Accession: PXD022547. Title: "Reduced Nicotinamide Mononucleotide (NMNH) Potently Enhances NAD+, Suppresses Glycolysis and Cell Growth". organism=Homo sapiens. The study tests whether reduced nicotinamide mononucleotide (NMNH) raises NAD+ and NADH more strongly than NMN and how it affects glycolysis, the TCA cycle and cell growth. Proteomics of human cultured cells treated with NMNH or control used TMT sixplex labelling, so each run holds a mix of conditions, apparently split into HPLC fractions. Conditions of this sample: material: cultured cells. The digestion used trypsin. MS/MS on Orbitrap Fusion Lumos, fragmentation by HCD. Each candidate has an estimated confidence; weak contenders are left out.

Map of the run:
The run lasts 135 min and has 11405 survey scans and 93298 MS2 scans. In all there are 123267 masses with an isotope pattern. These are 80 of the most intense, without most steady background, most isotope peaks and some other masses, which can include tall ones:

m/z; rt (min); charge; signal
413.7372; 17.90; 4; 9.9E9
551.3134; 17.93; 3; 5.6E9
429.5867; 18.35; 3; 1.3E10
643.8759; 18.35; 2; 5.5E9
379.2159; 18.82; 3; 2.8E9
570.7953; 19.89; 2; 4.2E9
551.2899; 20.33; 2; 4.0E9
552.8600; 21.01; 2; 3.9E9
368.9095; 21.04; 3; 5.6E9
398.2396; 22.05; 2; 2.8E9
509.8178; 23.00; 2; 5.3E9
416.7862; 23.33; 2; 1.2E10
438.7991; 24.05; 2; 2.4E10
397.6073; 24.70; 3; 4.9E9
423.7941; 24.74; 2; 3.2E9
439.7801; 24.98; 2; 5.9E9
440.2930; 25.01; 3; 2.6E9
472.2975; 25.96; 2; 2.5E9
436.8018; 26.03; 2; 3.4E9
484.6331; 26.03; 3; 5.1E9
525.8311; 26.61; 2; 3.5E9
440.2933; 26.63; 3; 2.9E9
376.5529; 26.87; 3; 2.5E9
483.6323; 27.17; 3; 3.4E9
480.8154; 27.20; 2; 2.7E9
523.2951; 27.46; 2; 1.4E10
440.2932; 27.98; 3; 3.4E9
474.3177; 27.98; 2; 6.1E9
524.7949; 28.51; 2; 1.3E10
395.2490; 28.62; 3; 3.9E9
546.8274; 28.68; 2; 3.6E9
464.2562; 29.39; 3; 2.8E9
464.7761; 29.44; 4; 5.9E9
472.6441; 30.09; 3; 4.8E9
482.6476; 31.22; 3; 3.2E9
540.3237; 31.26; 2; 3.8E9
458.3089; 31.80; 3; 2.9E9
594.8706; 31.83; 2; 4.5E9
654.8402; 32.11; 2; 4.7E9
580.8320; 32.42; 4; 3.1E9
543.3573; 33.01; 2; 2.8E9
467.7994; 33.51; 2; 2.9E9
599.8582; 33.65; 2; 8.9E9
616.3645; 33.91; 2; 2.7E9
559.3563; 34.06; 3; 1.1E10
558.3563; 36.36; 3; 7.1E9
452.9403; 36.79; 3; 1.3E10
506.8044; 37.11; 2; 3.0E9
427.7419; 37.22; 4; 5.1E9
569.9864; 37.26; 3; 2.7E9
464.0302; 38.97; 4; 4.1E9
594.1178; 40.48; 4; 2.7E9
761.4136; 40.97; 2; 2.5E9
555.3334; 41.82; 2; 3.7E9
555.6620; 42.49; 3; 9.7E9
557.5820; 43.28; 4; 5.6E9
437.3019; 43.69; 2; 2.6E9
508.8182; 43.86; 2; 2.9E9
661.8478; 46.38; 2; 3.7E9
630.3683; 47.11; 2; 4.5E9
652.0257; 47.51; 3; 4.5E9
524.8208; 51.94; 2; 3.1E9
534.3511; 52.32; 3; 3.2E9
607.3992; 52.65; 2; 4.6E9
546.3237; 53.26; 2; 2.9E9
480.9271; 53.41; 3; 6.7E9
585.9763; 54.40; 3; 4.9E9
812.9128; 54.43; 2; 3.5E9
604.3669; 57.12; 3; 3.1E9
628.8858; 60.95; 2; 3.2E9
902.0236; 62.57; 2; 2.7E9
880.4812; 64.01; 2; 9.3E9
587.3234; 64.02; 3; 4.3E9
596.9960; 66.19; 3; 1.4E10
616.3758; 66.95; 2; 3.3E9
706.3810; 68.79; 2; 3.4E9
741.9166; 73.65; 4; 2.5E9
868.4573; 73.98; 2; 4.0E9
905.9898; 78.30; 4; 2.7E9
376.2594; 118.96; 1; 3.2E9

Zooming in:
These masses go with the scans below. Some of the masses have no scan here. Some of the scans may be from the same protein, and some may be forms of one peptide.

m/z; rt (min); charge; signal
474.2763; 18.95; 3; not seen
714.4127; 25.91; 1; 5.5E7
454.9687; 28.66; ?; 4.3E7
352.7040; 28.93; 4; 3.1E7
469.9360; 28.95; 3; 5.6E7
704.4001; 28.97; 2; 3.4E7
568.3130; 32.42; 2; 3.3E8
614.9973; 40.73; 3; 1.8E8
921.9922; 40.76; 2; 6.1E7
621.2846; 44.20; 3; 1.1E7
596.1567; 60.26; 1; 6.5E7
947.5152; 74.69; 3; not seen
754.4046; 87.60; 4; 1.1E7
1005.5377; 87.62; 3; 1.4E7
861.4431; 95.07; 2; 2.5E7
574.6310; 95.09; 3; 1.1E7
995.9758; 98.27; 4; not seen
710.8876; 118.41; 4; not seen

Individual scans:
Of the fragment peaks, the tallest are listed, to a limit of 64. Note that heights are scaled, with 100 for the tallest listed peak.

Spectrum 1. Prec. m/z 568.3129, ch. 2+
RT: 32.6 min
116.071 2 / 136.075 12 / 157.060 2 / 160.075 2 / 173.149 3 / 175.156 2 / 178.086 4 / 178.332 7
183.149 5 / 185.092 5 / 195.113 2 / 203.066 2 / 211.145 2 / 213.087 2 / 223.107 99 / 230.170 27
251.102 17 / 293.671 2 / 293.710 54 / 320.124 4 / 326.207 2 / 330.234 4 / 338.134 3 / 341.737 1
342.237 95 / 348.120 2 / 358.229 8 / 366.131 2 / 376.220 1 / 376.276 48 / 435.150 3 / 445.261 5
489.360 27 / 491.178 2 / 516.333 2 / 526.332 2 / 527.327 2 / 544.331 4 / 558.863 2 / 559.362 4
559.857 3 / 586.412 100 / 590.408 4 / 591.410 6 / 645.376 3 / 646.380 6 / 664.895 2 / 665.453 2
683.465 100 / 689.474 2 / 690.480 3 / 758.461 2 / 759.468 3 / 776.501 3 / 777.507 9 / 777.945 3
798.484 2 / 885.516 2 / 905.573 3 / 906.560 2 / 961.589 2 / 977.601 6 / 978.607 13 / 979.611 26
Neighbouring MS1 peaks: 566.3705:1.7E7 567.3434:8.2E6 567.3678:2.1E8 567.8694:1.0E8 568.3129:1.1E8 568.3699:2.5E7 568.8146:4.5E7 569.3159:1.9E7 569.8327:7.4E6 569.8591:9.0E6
Labelled peaks:
y1: 376.276
y2: 489.360
y3: 586.412
y4: 683.465
y4^2: 342.237
y6: 885.516
b2: 251.102
b3: 338.134
y4-18: 665.453
b3-18: 320.124
b4-18: 435.150
a2: 223.107
int PL-28: 183.149
int DP-28: 185.092
int PP: 195.113
int SD: 203.066
int PL: 211.145
int DP: 213.087
int YSD-18: 348.120
int YSD: 366.131
imm Y: 136.075
intact tag: 230.170
Best match: SYSDPPLK[+229.1629] - confident
Source protein: Heterogeneous nuclear ribonucleoprotein F (HNRNPF, P52597)

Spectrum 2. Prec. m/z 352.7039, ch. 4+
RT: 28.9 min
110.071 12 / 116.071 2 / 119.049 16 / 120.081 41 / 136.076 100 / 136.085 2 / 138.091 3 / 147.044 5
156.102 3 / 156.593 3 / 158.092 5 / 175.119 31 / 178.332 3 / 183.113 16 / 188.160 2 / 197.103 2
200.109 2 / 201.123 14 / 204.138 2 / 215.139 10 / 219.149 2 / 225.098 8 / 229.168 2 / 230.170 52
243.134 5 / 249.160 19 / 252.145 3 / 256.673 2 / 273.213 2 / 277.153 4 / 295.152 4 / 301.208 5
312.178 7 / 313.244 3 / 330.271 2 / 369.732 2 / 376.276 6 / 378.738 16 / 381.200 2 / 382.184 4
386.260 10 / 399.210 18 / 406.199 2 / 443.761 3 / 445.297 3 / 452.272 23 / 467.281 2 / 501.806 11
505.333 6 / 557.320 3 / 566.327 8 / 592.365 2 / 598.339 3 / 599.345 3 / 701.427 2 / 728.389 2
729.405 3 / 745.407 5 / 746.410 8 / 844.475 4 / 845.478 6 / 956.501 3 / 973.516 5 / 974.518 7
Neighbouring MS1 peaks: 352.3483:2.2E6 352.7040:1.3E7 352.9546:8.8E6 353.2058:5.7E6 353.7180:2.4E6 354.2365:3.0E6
Labelled peaks:
y1: 175.119
y2: 312.178
y2^2: 156.593
y3: 399.210
y3^2: 200.109
y4^2: 378.738
y5^2: 452.272
y6^2: 501.806
y7^2: 566.327
b2: 277.153
b3: 406.199
y1-17: 158.092
y2-17: 295.152
y3-18: 381.200
y3-17: 382.184
y4-18^2: 369.732
y5-17^2: 443.761
y7-18^2: 557.320
a2: 249.160
int SH-28: 197.103
int IE-28: 215.139
int SH: 225.098
int IE: 243.134
int K[+229.1629]S: 445.297
int FK[+229.1629]: 505.333
int FK[+229.1629]S: 592.365
imm H: 110.071
imm F: 120.081
imm Y: 136.076
intact tag: 230.170
Best match: YIEVFK[+229.1629]SHR - confident
Source protein: Heterogeneous nuclear ribonucleoprotein F (HNRNPF, P52597)

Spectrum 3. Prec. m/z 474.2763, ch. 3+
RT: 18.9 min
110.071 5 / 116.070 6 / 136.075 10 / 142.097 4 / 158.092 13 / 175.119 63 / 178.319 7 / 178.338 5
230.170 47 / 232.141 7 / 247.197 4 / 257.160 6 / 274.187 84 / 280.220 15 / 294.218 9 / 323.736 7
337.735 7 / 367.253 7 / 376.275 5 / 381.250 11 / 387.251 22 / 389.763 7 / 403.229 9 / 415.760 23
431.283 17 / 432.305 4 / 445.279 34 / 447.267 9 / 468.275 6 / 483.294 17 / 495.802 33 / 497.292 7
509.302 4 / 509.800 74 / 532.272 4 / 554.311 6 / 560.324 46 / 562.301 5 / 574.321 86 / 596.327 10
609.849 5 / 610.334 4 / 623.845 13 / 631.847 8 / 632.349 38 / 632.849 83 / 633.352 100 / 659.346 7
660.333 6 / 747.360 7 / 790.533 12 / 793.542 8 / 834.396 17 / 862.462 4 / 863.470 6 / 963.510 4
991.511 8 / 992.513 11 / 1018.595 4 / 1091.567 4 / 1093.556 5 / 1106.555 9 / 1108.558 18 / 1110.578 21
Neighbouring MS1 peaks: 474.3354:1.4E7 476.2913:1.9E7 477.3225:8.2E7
Labelled peaks:
y1: 175.119
y2: 274.187
y3: 403.229
y4: 532.272
y5: 660.333
y6: 747.360
y7: 834.396
b1^2: 294.218
b2^2: 337.735
b3^2: 381.250
b4^2: 445.279
b5: 1018.595
b5^2: 509.800
b6^2: 574.321
y1-17: 158.092
y2-17: 257.160
precursor-18^3: 468.275
intact tag: 230.170
Best match: [+229.1629]-K[+229.1629]SSQEEVR - confident
Source protein: Heterogeneous nuclear ribonucleoprotein F (HNRNPF, P52597)

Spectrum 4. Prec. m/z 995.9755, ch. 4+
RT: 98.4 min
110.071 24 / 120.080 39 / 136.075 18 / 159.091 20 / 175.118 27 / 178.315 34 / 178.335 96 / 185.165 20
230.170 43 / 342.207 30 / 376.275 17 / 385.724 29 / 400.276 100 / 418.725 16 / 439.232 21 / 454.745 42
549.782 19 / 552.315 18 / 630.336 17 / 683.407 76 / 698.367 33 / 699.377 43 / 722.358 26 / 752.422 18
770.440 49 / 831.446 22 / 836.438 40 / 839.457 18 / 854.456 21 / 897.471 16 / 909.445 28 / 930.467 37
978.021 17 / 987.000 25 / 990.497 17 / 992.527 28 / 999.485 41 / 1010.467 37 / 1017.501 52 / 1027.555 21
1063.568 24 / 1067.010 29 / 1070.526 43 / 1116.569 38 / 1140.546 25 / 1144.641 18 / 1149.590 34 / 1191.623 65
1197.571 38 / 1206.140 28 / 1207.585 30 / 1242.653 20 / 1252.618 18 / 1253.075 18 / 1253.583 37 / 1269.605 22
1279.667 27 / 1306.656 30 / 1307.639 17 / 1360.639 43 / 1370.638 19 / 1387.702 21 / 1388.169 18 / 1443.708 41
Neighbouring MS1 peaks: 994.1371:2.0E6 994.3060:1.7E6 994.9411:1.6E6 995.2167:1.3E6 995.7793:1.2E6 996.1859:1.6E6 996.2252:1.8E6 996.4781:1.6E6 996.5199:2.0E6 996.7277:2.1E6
Labelled peaks:
y1: 175.118
y3: 439.232
y4: 552.315
y5: 699.377
y6: 836.438
y6^2: 418.725
y8: 992.527
y9: 1063.568
y11: 1191.623
y12: 1306.656
y13: 1443.708
y13^2: 722.358
y16^2: 909.445
y18^2: 1010.467
y19^2: 1067.010
y20^2: 1140.546
y21^2: 1197.571
b2: 400.276
b4: 683.407
b5: 770.440
b6: 930.467
b7: 1017.501
b8: 1116.569
b10: 1360.639
b32^3: 1269.605
y22-17^2: 1253.075
b5-18: 752.422
b7-18: 999.485
imm H: 110.071
imm F: 120.080
imm Y: 136.075
imm W: 159.091
intact tag: 230.170
y22-17^2 13C: 1253.583
Best match: [+229.1629]-GLPWSC[+57.0215]SVEDVQNFLSDC[+57.0215]TIHDGAAGVHFIYTR - confident
Source protein: Heterogeneous nuclear ribonucleoprotein F (HNRNPF, P52597)

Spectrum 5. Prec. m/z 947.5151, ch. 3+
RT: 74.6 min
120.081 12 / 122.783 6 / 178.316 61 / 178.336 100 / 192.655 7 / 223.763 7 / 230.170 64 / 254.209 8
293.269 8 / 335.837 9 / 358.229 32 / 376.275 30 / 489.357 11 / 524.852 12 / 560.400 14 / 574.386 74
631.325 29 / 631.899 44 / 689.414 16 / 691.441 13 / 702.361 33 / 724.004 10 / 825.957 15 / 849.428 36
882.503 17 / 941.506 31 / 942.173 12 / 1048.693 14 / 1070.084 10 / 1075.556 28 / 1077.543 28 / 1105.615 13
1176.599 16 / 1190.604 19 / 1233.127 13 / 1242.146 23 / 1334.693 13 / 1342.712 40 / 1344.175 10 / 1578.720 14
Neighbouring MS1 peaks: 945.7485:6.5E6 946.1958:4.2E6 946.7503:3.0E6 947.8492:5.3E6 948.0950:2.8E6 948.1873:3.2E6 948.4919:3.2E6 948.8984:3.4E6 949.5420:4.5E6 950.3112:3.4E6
Labelled peaks:
y1: 376.275
y2: 489.357
y3: 560.400
y4: 691.441
y5: 1048.693
y5^2: 524.852
y6^2: 574.386
y7^2: 631.899
y8^2: 689.414
y11^2: 825.957
y12^2: 882.503
y15^2: 1070.084
y16^2: 1105.615
y19^2: 1242.146
b1: 358.229
b4: 631.325
b5: 702.361
b6: 849.428
b8: 1077.543
b11: 1334.693
b16^2: 1075.556
b18^2: 1176.599
b19^2: 1233.127
precursor-18^3: 941.506
imm F: 120.081
intact tag: 230.170
Best match: [+229.1629]-QSGEAFVELGSEDDVK[+229.1629]MALK[+229.1629] - confident
Source protein: Heterogeneous nuclear ribonucleoprotein F (HNRNPF, P52597)

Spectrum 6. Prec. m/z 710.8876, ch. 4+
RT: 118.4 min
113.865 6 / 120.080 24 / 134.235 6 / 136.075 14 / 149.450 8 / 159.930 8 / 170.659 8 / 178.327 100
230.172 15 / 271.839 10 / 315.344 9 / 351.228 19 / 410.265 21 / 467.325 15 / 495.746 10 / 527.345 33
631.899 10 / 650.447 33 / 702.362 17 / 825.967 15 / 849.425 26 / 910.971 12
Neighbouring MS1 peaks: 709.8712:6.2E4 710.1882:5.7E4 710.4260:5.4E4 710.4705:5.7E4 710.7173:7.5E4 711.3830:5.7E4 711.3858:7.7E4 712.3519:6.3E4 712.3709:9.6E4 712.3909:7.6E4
The same neutral mass as scan 5, at another charge, but 44 min later. Recurring here: scan 5's b5, b6, y7^2 and y11^2.
Labelled peaks:
y7^2: 631.899
y11^2: 825.967
b5: 702.362
b6: 849.425
imm F: 120.080
intact tag: 230.172
Best match: [+229.1629]-QSGEAFVELGSEDDVK[+229.1629]MALK[+229.1629] - tentative
Source protein: Heterogeneous nuclear ribonucleoprotein F (HNRNPF, P52597), if the peptide is right

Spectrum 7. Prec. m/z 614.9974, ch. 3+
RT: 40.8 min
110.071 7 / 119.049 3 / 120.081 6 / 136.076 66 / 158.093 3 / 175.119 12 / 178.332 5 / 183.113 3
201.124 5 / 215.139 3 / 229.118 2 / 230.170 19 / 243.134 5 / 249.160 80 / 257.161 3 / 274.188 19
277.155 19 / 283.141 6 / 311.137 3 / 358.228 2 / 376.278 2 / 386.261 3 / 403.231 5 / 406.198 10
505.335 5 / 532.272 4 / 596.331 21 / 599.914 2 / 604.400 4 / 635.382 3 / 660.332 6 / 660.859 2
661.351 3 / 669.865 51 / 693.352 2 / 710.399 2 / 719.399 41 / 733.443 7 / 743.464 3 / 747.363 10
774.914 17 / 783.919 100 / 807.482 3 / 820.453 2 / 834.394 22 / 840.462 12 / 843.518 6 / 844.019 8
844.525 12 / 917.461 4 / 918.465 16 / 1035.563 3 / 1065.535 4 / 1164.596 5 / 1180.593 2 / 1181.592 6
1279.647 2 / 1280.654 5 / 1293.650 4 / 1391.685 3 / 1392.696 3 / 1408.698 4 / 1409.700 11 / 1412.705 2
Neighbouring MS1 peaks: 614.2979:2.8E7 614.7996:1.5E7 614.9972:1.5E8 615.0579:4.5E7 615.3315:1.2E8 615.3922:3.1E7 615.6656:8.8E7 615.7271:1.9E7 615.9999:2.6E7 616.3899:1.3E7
Compared with scan 3, this peptide measures about 422.16 Da heavier. The peaks in common include scan 3's y1, y2, y3, y4, y5, y6 and y7.
Labelled peaks:
y1: 175.119
y2: 274.188
y3: 403.231
y4: 532.272
y5: 660.332
y6: 747.363
y7: 834.394
y8^2: 596.331
y9^2: 669.865
y10^2: 719.399
y11^2: 783.919
y12^2: 840.462
b2: 277.155
b3: 406.198
y1-17: 158.093
y2-17: 257.161
y9-18^2: 660.859
y9-17^2: 661.351
y10-18^2: 710.399
y11-18^2: 774.914
a2: 249.160
int EV-28: 201.124
int IE-28: 215.139
int EV: 229.118
int IE: 243.134
int FK[+229.1629]: 505.335
int VFK[+229.1629]: 604.400
int EVFK[+229.1629]: 733.443
imm F: 120.081
imm Y: 136.076
intact tag: 230.170
Best match: YIEVFK[+229.1629]SSQEEVR - confident
Source protein: Heterogeneous nuclear ribonucleoprotein F (HNRNPF, P52597)

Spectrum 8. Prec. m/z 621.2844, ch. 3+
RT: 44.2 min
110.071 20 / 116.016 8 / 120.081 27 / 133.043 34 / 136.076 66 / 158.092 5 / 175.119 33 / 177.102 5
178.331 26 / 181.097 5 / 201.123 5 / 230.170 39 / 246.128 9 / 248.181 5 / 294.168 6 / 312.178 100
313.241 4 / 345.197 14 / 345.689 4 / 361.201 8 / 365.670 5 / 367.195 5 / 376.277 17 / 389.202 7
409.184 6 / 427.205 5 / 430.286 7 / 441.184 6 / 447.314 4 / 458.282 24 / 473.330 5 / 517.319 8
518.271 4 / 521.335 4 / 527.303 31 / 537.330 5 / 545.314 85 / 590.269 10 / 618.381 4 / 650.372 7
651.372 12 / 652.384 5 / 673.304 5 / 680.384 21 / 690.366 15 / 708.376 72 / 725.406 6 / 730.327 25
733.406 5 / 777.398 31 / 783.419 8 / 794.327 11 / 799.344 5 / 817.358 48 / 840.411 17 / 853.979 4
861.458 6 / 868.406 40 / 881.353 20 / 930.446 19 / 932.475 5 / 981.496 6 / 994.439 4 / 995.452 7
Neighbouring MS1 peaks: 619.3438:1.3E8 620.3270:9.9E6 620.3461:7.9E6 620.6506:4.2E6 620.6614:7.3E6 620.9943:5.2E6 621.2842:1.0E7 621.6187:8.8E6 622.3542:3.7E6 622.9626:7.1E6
Labelled peaks:
y1: 175.119
y2: 312.178
y3: 427.205
y4: 590.269
y6: 794.327
y7: 881.353
y7^2: 441.184
y8: 994.439
b1: 345.197
b2: 458.282
b3: 545.314
b4: 708.376
b5: 868.406
b6: 981.496
y1-17: 158.092
y2-18: 294.168
y5-64: 673.304
y6-64: 730.327
y7-64: 817.358
y7-64^2: 409.184
y8-64: 930.446
b3-18: 527.303
b4-18: 690.366
a2: 430.286
a3: 517.319
a4: 680.384
a5: 840.411
int LS: 201.123
imm H: 110.071
imm C(cam): 133.043
imm Y: 136.076
intact tag: 230.170
Best match: [+229.1629]-DLSYC[+57.0215]LSGM[+15.9949]YDHR - confident
Source protein: Heterogeneous nuclear ribonucleoprotein F (HNRNPF, P52597)

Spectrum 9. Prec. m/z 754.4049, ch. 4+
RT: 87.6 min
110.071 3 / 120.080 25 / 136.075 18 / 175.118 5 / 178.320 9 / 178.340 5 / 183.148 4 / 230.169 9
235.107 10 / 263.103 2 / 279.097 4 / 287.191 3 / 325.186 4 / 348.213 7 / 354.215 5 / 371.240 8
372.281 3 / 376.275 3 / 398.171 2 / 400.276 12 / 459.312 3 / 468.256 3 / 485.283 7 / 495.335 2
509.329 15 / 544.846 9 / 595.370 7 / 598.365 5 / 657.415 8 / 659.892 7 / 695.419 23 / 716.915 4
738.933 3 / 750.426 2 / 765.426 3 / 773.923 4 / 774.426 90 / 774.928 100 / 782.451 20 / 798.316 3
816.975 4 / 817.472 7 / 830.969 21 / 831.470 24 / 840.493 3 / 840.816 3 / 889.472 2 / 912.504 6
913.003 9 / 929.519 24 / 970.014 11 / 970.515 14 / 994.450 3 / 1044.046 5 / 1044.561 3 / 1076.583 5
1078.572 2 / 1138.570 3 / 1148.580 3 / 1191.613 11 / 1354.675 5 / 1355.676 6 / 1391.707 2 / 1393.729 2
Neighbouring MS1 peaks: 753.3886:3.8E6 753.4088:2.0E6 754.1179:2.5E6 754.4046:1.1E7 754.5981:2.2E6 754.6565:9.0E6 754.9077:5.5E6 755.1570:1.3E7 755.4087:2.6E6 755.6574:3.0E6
Labelled peaks:
y1: 175.118
y3: 371.240
y4: 485.283
y5: 598.365
y6: 695.419
y6^2: 348.213
y7: 782.451
y8: 929.519
y9: 1076.583
y10: 1191.613
y11: 1354.675
b1: 287.191
b2: 400.276
b5^2: 509.329
b6^2: 544.846
b7^2: 595.370
b8^2: 659.892
b9^2: 716.915
b10^2: 774.426
b11^2: 830.969
b12^2: 912.504
b13^2: 970.014
y3-17: 354.215
y4-17: 468.256
y7-17: 765.426
a2: 372.281
int FS: 235.107
int N[+0.9840]F: 263.103
int YN[+0.9840]: 279.097
int PLN: 325.186
imm F: 120.080
imm Y: 136.075
intact tag: 230.169
b10^2 13C: 774.928
b11^2 13C: 831.470
b12^2 13C: 913.003
b13^2 13C: 970.515
y11 13C: 1355.676
Best match: [+229.1629]-GLPYK[+229.1629]ATENDIYN[+0.9840]FFSPLNPVR - confident
Source protein: Heterogeneous nuclear ribonucleoprotein F (HNRNPF, P52597)

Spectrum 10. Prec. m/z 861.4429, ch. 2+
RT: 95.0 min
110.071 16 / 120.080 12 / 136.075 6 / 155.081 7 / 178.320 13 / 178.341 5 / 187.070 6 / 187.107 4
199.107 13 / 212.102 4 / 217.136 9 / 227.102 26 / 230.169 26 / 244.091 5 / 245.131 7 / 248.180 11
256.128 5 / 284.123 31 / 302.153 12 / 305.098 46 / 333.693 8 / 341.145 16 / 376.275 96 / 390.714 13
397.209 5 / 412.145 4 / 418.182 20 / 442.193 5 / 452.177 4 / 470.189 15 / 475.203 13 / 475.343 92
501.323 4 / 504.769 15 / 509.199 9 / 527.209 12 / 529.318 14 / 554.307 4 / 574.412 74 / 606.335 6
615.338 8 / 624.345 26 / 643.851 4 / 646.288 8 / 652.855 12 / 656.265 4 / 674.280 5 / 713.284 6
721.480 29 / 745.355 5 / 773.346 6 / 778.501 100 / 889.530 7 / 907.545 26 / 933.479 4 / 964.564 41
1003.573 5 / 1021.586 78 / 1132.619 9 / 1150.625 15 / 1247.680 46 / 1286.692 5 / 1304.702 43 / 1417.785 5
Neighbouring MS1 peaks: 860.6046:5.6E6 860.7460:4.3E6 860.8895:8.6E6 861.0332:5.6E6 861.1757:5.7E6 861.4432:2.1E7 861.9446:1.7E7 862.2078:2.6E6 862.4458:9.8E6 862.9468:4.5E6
Labelled peaks:
y1: 376.275
y2: 475.343
y3: 574.412
y4: 721.480
y5: 778.501
y6: 907.545
y7: 964.564
y8: 1021.586
y9: 1150.625
y10: 1247.680
y10^2: 624.345
y11: 1304.702
y11^2: 652.855
y12: 1417.785
b2: 305.098
b3: 418.182
b4: 475.203
y6-18: 889.530
y8-18: 1003.573
y9-18: 1132.619
y10-18^2: 615.338
y11-18: 1286.692
y11-18^2: 643.851
int GP: 155.081
int EG: 187.070
int PE-28: 199.107
int ML-28: 217.136
int PE: 227.102
int EGG: 244.091
int ML: 245.131
int GPE: 284.123
int MLG: 302.153
int GPEG: 341.145
int LGPE: 397.209
int PEGGE: 470.189
int PEGGEG: 527.209
imm F: 120.080
intact tag: 230.169
Best match: [+42.0106]-MMLGPEGGEGFVVK[+229.1629] - confident
Source protein: Heterogeneous nuclear ribonucleoprotein F (HNRNPF, P52597)

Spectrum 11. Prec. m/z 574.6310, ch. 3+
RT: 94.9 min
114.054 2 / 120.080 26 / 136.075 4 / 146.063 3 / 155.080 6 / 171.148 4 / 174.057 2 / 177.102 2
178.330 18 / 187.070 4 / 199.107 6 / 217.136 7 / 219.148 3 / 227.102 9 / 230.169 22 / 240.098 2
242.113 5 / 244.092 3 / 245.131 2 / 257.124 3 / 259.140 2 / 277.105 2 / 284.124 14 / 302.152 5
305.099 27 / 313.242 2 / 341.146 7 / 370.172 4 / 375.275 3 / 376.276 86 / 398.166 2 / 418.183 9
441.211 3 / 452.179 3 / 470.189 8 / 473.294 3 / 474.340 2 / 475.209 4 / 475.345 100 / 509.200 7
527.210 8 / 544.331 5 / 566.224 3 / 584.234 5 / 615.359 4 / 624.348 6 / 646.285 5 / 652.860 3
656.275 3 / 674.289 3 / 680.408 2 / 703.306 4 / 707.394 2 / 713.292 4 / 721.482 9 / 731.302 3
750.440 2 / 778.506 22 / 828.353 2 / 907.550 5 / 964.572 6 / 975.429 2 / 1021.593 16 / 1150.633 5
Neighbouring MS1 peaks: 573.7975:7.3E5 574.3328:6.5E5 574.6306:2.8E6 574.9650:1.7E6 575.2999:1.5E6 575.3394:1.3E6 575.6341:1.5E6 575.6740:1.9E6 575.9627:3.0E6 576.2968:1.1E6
The same neutral mass as scan 10, in a different charge state and at about the same time. The peaks in common include scan 10's y4, y5, y6, y7, y8, y9, y10^2 and y11^2.
Labelled peaks:
y1: 376.276
y2: 475.345
y4: 721.482
y5: 778.506
y6: 907.550
y7: 964.572
y8: 1021.593
y9: 1150.633
y10^2: 624.348
y11^2: 652.860
b1: 174.057
b2: 305.099
b3: 418.183
b4: 475.209
a1: 146.063
a2: 277.105
int GP: 155.080
int EG: 187.070
int PE-28: 199.107
int ML-28: 217.136
int PE: 227.102
int EGG: 244.092
int ML: 245.131
int GPE: 284.124
int MLG: 302.152
int GPEG: 341.146
int PEGGE: 470.189
int PEGGEG: 527.210
imm F: 120.080
intact tag: 230.169
Best match: [+42.0106]-MMLGPEGGEGFVVK[+229.1629] - confident
Source protein: Heterogeneous nuclear ribonucleoprotein F (HNRNPF, P52597)

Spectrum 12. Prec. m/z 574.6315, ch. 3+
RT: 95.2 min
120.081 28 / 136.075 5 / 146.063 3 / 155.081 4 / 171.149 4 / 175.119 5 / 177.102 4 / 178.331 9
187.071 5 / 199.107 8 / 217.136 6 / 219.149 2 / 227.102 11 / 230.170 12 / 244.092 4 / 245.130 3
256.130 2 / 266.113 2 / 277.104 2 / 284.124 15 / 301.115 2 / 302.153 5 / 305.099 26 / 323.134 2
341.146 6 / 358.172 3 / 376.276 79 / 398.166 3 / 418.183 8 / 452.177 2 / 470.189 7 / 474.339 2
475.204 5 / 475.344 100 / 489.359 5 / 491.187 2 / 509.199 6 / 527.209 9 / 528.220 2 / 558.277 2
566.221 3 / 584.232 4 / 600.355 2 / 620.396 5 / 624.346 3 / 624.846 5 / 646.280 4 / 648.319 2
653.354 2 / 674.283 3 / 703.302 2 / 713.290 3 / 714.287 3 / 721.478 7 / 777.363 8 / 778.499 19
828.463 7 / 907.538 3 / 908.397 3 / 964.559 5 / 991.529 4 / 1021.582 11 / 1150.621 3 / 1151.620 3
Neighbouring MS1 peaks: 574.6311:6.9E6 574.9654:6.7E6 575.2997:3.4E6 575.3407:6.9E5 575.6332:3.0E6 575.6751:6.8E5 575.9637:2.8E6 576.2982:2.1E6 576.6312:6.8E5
Same neutral mass as scan 10, in a different charge state and at about the same time. Shared peaks include that scan's y2, y4, y5, y6, y7, y8, y9 and y10^2.
Labelled peaks:
y1: 376.276
y2: 475.344
y4: 721.478
y5: 778.499
y6: 907.538
y7: 964.559
y8: 1021.582
y9: 1150.621
y10^2: 624.346
b2: 305.099
b3: 418.183
b4: 475.204
a1: 146.063
a2: 277.104
int GP: 155.081
int EG: 187.071
int PE-28: 199.107
int ML-28: 217.136
int PE: 227.102
int EGG: 244.092
int ML: 245.130
int GPE-18: 266.113
int GPE: 284.124
int GGEG: 301.115
int MLG: 302.153
int GPEG: 341.146
int PEGGE: 470.189
int PEGGEG: 527.209
imm F: 120.081
intact tag: 230.170
y9 13C: 1151.620
Best match: [+42.0106]-MMLGPEGGEGFVVK[+229.1629] - confident
Source protein: Heterogeneous nuclear ribonucleoprotein F (HNRNPF, P52597)

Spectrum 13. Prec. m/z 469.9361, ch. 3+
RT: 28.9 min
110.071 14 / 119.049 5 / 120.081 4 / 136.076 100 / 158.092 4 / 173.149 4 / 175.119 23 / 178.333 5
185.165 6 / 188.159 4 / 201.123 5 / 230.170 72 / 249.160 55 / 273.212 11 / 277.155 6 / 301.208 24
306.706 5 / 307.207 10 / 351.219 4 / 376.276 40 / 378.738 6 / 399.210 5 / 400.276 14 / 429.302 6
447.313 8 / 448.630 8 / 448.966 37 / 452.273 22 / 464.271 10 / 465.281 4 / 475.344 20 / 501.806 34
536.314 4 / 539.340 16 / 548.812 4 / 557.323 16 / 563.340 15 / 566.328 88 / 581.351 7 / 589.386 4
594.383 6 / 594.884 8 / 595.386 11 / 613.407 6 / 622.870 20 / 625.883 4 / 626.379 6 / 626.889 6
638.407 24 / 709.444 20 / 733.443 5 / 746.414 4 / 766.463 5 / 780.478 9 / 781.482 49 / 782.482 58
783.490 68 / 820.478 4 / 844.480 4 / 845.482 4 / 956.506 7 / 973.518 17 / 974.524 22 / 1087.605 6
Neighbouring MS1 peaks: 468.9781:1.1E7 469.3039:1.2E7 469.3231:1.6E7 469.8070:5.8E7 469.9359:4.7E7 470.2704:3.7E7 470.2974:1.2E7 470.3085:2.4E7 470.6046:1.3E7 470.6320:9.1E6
Same neutral mass as scan 2, at another charge and at about the same time. Recurring here: scan 2's b2, y1, y3, y4^2, y5^2, y6^2 and y7^2.
Labelled peaks:
y1: 175.119
y3: 399.210
y4^2: 378.738
y5^2: 452.273
y6^2: 501.806
y7^2: 566.328
y8^2: 622.870
b2: 277.155
b7^2: 548.812
y1-17: 158.092
y7-18^2: 557.323
a2: 249.160
int EVFK[+229.1629]: 733.443
imm H: 110.071
imm F: 120.081
imm Y: 136.076
intact tag: 230.170
Best match: YIEVFK[+229.1629]SHR - confident
Source protein: Heterogeneous nuclear ribonucleoprotein F (HNRNPF, P52597)

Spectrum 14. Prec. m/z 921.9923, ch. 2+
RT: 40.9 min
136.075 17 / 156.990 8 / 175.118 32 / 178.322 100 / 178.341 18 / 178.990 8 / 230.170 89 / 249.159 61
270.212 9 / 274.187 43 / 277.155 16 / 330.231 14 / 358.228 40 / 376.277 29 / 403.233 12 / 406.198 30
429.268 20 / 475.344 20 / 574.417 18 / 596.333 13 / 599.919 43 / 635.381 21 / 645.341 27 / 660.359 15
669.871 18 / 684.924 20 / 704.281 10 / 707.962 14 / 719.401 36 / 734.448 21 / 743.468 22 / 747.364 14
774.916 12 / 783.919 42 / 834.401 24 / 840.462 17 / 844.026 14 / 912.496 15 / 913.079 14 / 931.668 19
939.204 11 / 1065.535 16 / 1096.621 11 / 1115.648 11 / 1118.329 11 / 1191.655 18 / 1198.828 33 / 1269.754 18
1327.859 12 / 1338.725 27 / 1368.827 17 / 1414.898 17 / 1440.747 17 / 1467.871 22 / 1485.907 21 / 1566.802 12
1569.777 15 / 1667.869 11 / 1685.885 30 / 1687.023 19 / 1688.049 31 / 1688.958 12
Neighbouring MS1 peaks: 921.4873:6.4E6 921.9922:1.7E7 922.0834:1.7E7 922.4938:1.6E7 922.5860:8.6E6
The same neutral mass as scan 7, in a different charge state and at about the same time. The peaks in common include that scan's y3, y6, y7, y8^2, y9^2, y10^2, y11^2 and y12^2.
Labelled peaks:
y1: 175.118
y2: 274.187
y3: 403.233
y6: 747.364
y7: 834.401
y8: 1191.655
y8^2: 596.333
y9: 1338.725
y9^2: 669.871
y10^2: 719.401
y11^2: 783.919
y12^2: 840.462
b2: 277.155
b3: 406.198
b7: 1096.621
b10: 1440.747
b11: 1569.777
y11-18^2: 774.916
a2: 249.159
imm Y: 136.075
intact tag: 230.170
Best match: YIEVFK[+229.1629]SSQEEVR - confident
Source protein: Heterogeneous nuclear ribonucleoprotein F (HNRNPF, P52597)

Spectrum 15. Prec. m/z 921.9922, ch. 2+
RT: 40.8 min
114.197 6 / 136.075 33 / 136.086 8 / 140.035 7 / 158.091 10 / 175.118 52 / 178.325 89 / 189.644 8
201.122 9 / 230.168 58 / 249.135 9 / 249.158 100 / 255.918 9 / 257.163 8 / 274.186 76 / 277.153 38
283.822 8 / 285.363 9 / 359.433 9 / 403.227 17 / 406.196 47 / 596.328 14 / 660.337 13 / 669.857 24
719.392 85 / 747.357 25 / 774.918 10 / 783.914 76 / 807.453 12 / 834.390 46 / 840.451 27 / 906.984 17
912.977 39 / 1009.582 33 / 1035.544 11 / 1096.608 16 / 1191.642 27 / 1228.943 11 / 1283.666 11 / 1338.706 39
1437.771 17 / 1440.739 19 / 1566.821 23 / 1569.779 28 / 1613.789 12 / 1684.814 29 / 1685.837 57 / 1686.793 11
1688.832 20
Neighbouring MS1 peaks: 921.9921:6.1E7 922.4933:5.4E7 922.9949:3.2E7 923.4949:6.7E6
The same precursor as scan 14 and at about the same time. Shared peaks include that scan's y7, y8, y8^2, y9, y9^2, y10^2, y11^2 and y12^2.
Labelled peaks:
y1: 175.118
y2: 274.186
y3: 403.227
y6: 747.357
y7: 834.390
y8: 1191.642
y8^2: 596.328
y9: 1338.706
y9^2: 669.857
y10: 1437.771
y10^2: 719.392
y11: 1566.821
y11^2: 783.914
y12^2: 840.451
b2: 277.153
b3: 406.196
b6: 1009.582
b7: 1096.608
b10: 1440.739
b11: 1569.779
y1-17: 158.091
y2-17: 257.163
y11-18^2: 774.918
a2: 249.158
precursor-18^2: 912.977
imm Y: 136.075
intact tag: 230.168
Best match: YIEVFK[+229.1629]SSQEEVR - confident
Source protein: Heterogeneous nuclear ribonucleoprotein F (HNRNPF, P52597)

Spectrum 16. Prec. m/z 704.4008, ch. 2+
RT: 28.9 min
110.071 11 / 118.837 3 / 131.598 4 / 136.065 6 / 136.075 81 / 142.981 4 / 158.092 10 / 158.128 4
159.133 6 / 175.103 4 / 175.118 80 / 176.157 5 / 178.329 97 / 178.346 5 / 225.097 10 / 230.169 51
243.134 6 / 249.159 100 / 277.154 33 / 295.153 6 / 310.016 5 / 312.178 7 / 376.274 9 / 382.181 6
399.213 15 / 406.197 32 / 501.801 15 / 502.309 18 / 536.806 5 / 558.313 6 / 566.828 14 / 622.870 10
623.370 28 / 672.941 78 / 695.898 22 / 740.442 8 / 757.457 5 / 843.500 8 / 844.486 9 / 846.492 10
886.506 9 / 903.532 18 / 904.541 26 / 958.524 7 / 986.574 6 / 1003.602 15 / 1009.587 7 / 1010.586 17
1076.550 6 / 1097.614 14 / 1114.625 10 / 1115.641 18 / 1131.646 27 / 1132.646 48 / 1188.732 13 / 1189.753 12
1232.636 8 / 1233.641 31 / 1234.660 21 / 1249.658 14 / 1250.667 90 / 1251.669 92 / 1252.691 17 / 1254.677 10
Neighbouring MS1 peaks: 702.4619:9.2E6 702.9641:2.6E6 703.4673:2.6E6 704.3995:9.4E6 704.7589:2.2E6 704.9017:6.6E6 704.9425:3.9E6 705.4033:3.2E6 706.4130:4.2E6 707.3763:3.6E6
The same neutral mass as scan 2, in a different charge state and at about the same time. Shared peaks include that scan's b2, b3, y1, y2, y3 and y6^2.
Labelled peaks:
y1: 175.118
y2: 312.178
y3: 399.213
y5: 903.532
y6^2: 501.801
y7: 1131.646
y8^2: 622.870
b2: 277.154
b3: 406.197
b6: 1009.587
y1-17: 158.092
y2-17: 295.153
y3-17: 382.181
y5-17: 886.506
y7-17: 1114.625
a2: 249.159
imm H: 110.071
imm Y: 136.075
intact tag: 230.169
Best match: YIEVFK[+229.1629]SHR - confident
Source protein: Heterogeneous nuclear ribonucleoprotein F (HNRNPF, P52597)

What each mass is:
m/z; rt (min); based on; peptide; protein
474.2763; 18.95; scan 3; [+229.1629]-K[+229.1629]SSQEEVR; HNRNPF
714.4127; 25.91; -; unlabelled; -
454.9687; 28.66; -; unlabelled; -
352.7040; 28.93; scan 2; YIEVFK[+229.1629]SHR; HNRNPF
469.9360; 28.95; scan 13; YIEVFK[+229.1629]SHR; HNRNPF
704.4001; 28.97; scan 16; YIEVFK[+229.1629]SHR; HNRNPF
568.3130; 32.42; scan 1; SYSDPPLK[+229.1629]; HNRNPF
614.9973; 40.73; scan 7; YIEVFK[+229.1629]SSQEEVR; HNRNPF
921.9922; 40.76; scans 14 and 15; YIEVFK[+229.1629]SSQEEVR; HNRNPF
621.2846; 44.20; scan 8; [+229.1629]-DLSYC[+57.0215]LSGM[+15.9949]YDHR; HNRNPF
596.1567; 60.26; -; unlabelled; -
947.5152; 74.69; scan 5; [+229.1629]-QSGEAFVELGSEDDVK[+229.1629]MALK[+229.1629]; HNRNPF
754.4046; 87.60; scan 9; [+229.1629]-GLPYK[+229.1629]ATENDIYN[+0.9840]FFSPLNPVR; HNRNPF
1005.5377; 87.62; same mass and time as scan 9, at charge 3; [+229.1629]-GLPYK[+229.1629]ATENDIYN[+0.9840]FFSPLNPVR; HNRNPF
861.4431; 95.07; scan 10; [+42.0106]-MMLGPEGGEGFVVK[+229.1629]; HNRNPF
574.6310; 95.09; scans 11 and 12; [+42.0106]-MMLGPEGGEGFVVK[+229.1629]; HNRNPF
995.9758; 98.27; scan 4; [+229.1629]-GLPWSC[+57.0215]SVEDVQNFLSDC[+57.0215]TIHDGAAGVHFIYTR; HNRNPF
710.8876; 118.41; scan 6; [+229.1629]-QSGEAFVELGSEDDVK[+229.1629]MALK[+229.1629] (uncertain); HNRNPF, if the peptide is right

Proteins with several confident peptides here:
- Scans 1, 2, 3, 4, 5, 7, 8, 9, 10, 11, 12, 13, 14, 15 and 16: 9 peptides of Heterogeneous nuclear ribonucleoprotein F (HNRNPF, P52597). These scans cover residues 1-14, 17-49, 53-72, 82-90, 180-200, 263-275 and 295-316 of its 415 residues. Scan 6 may belong here too.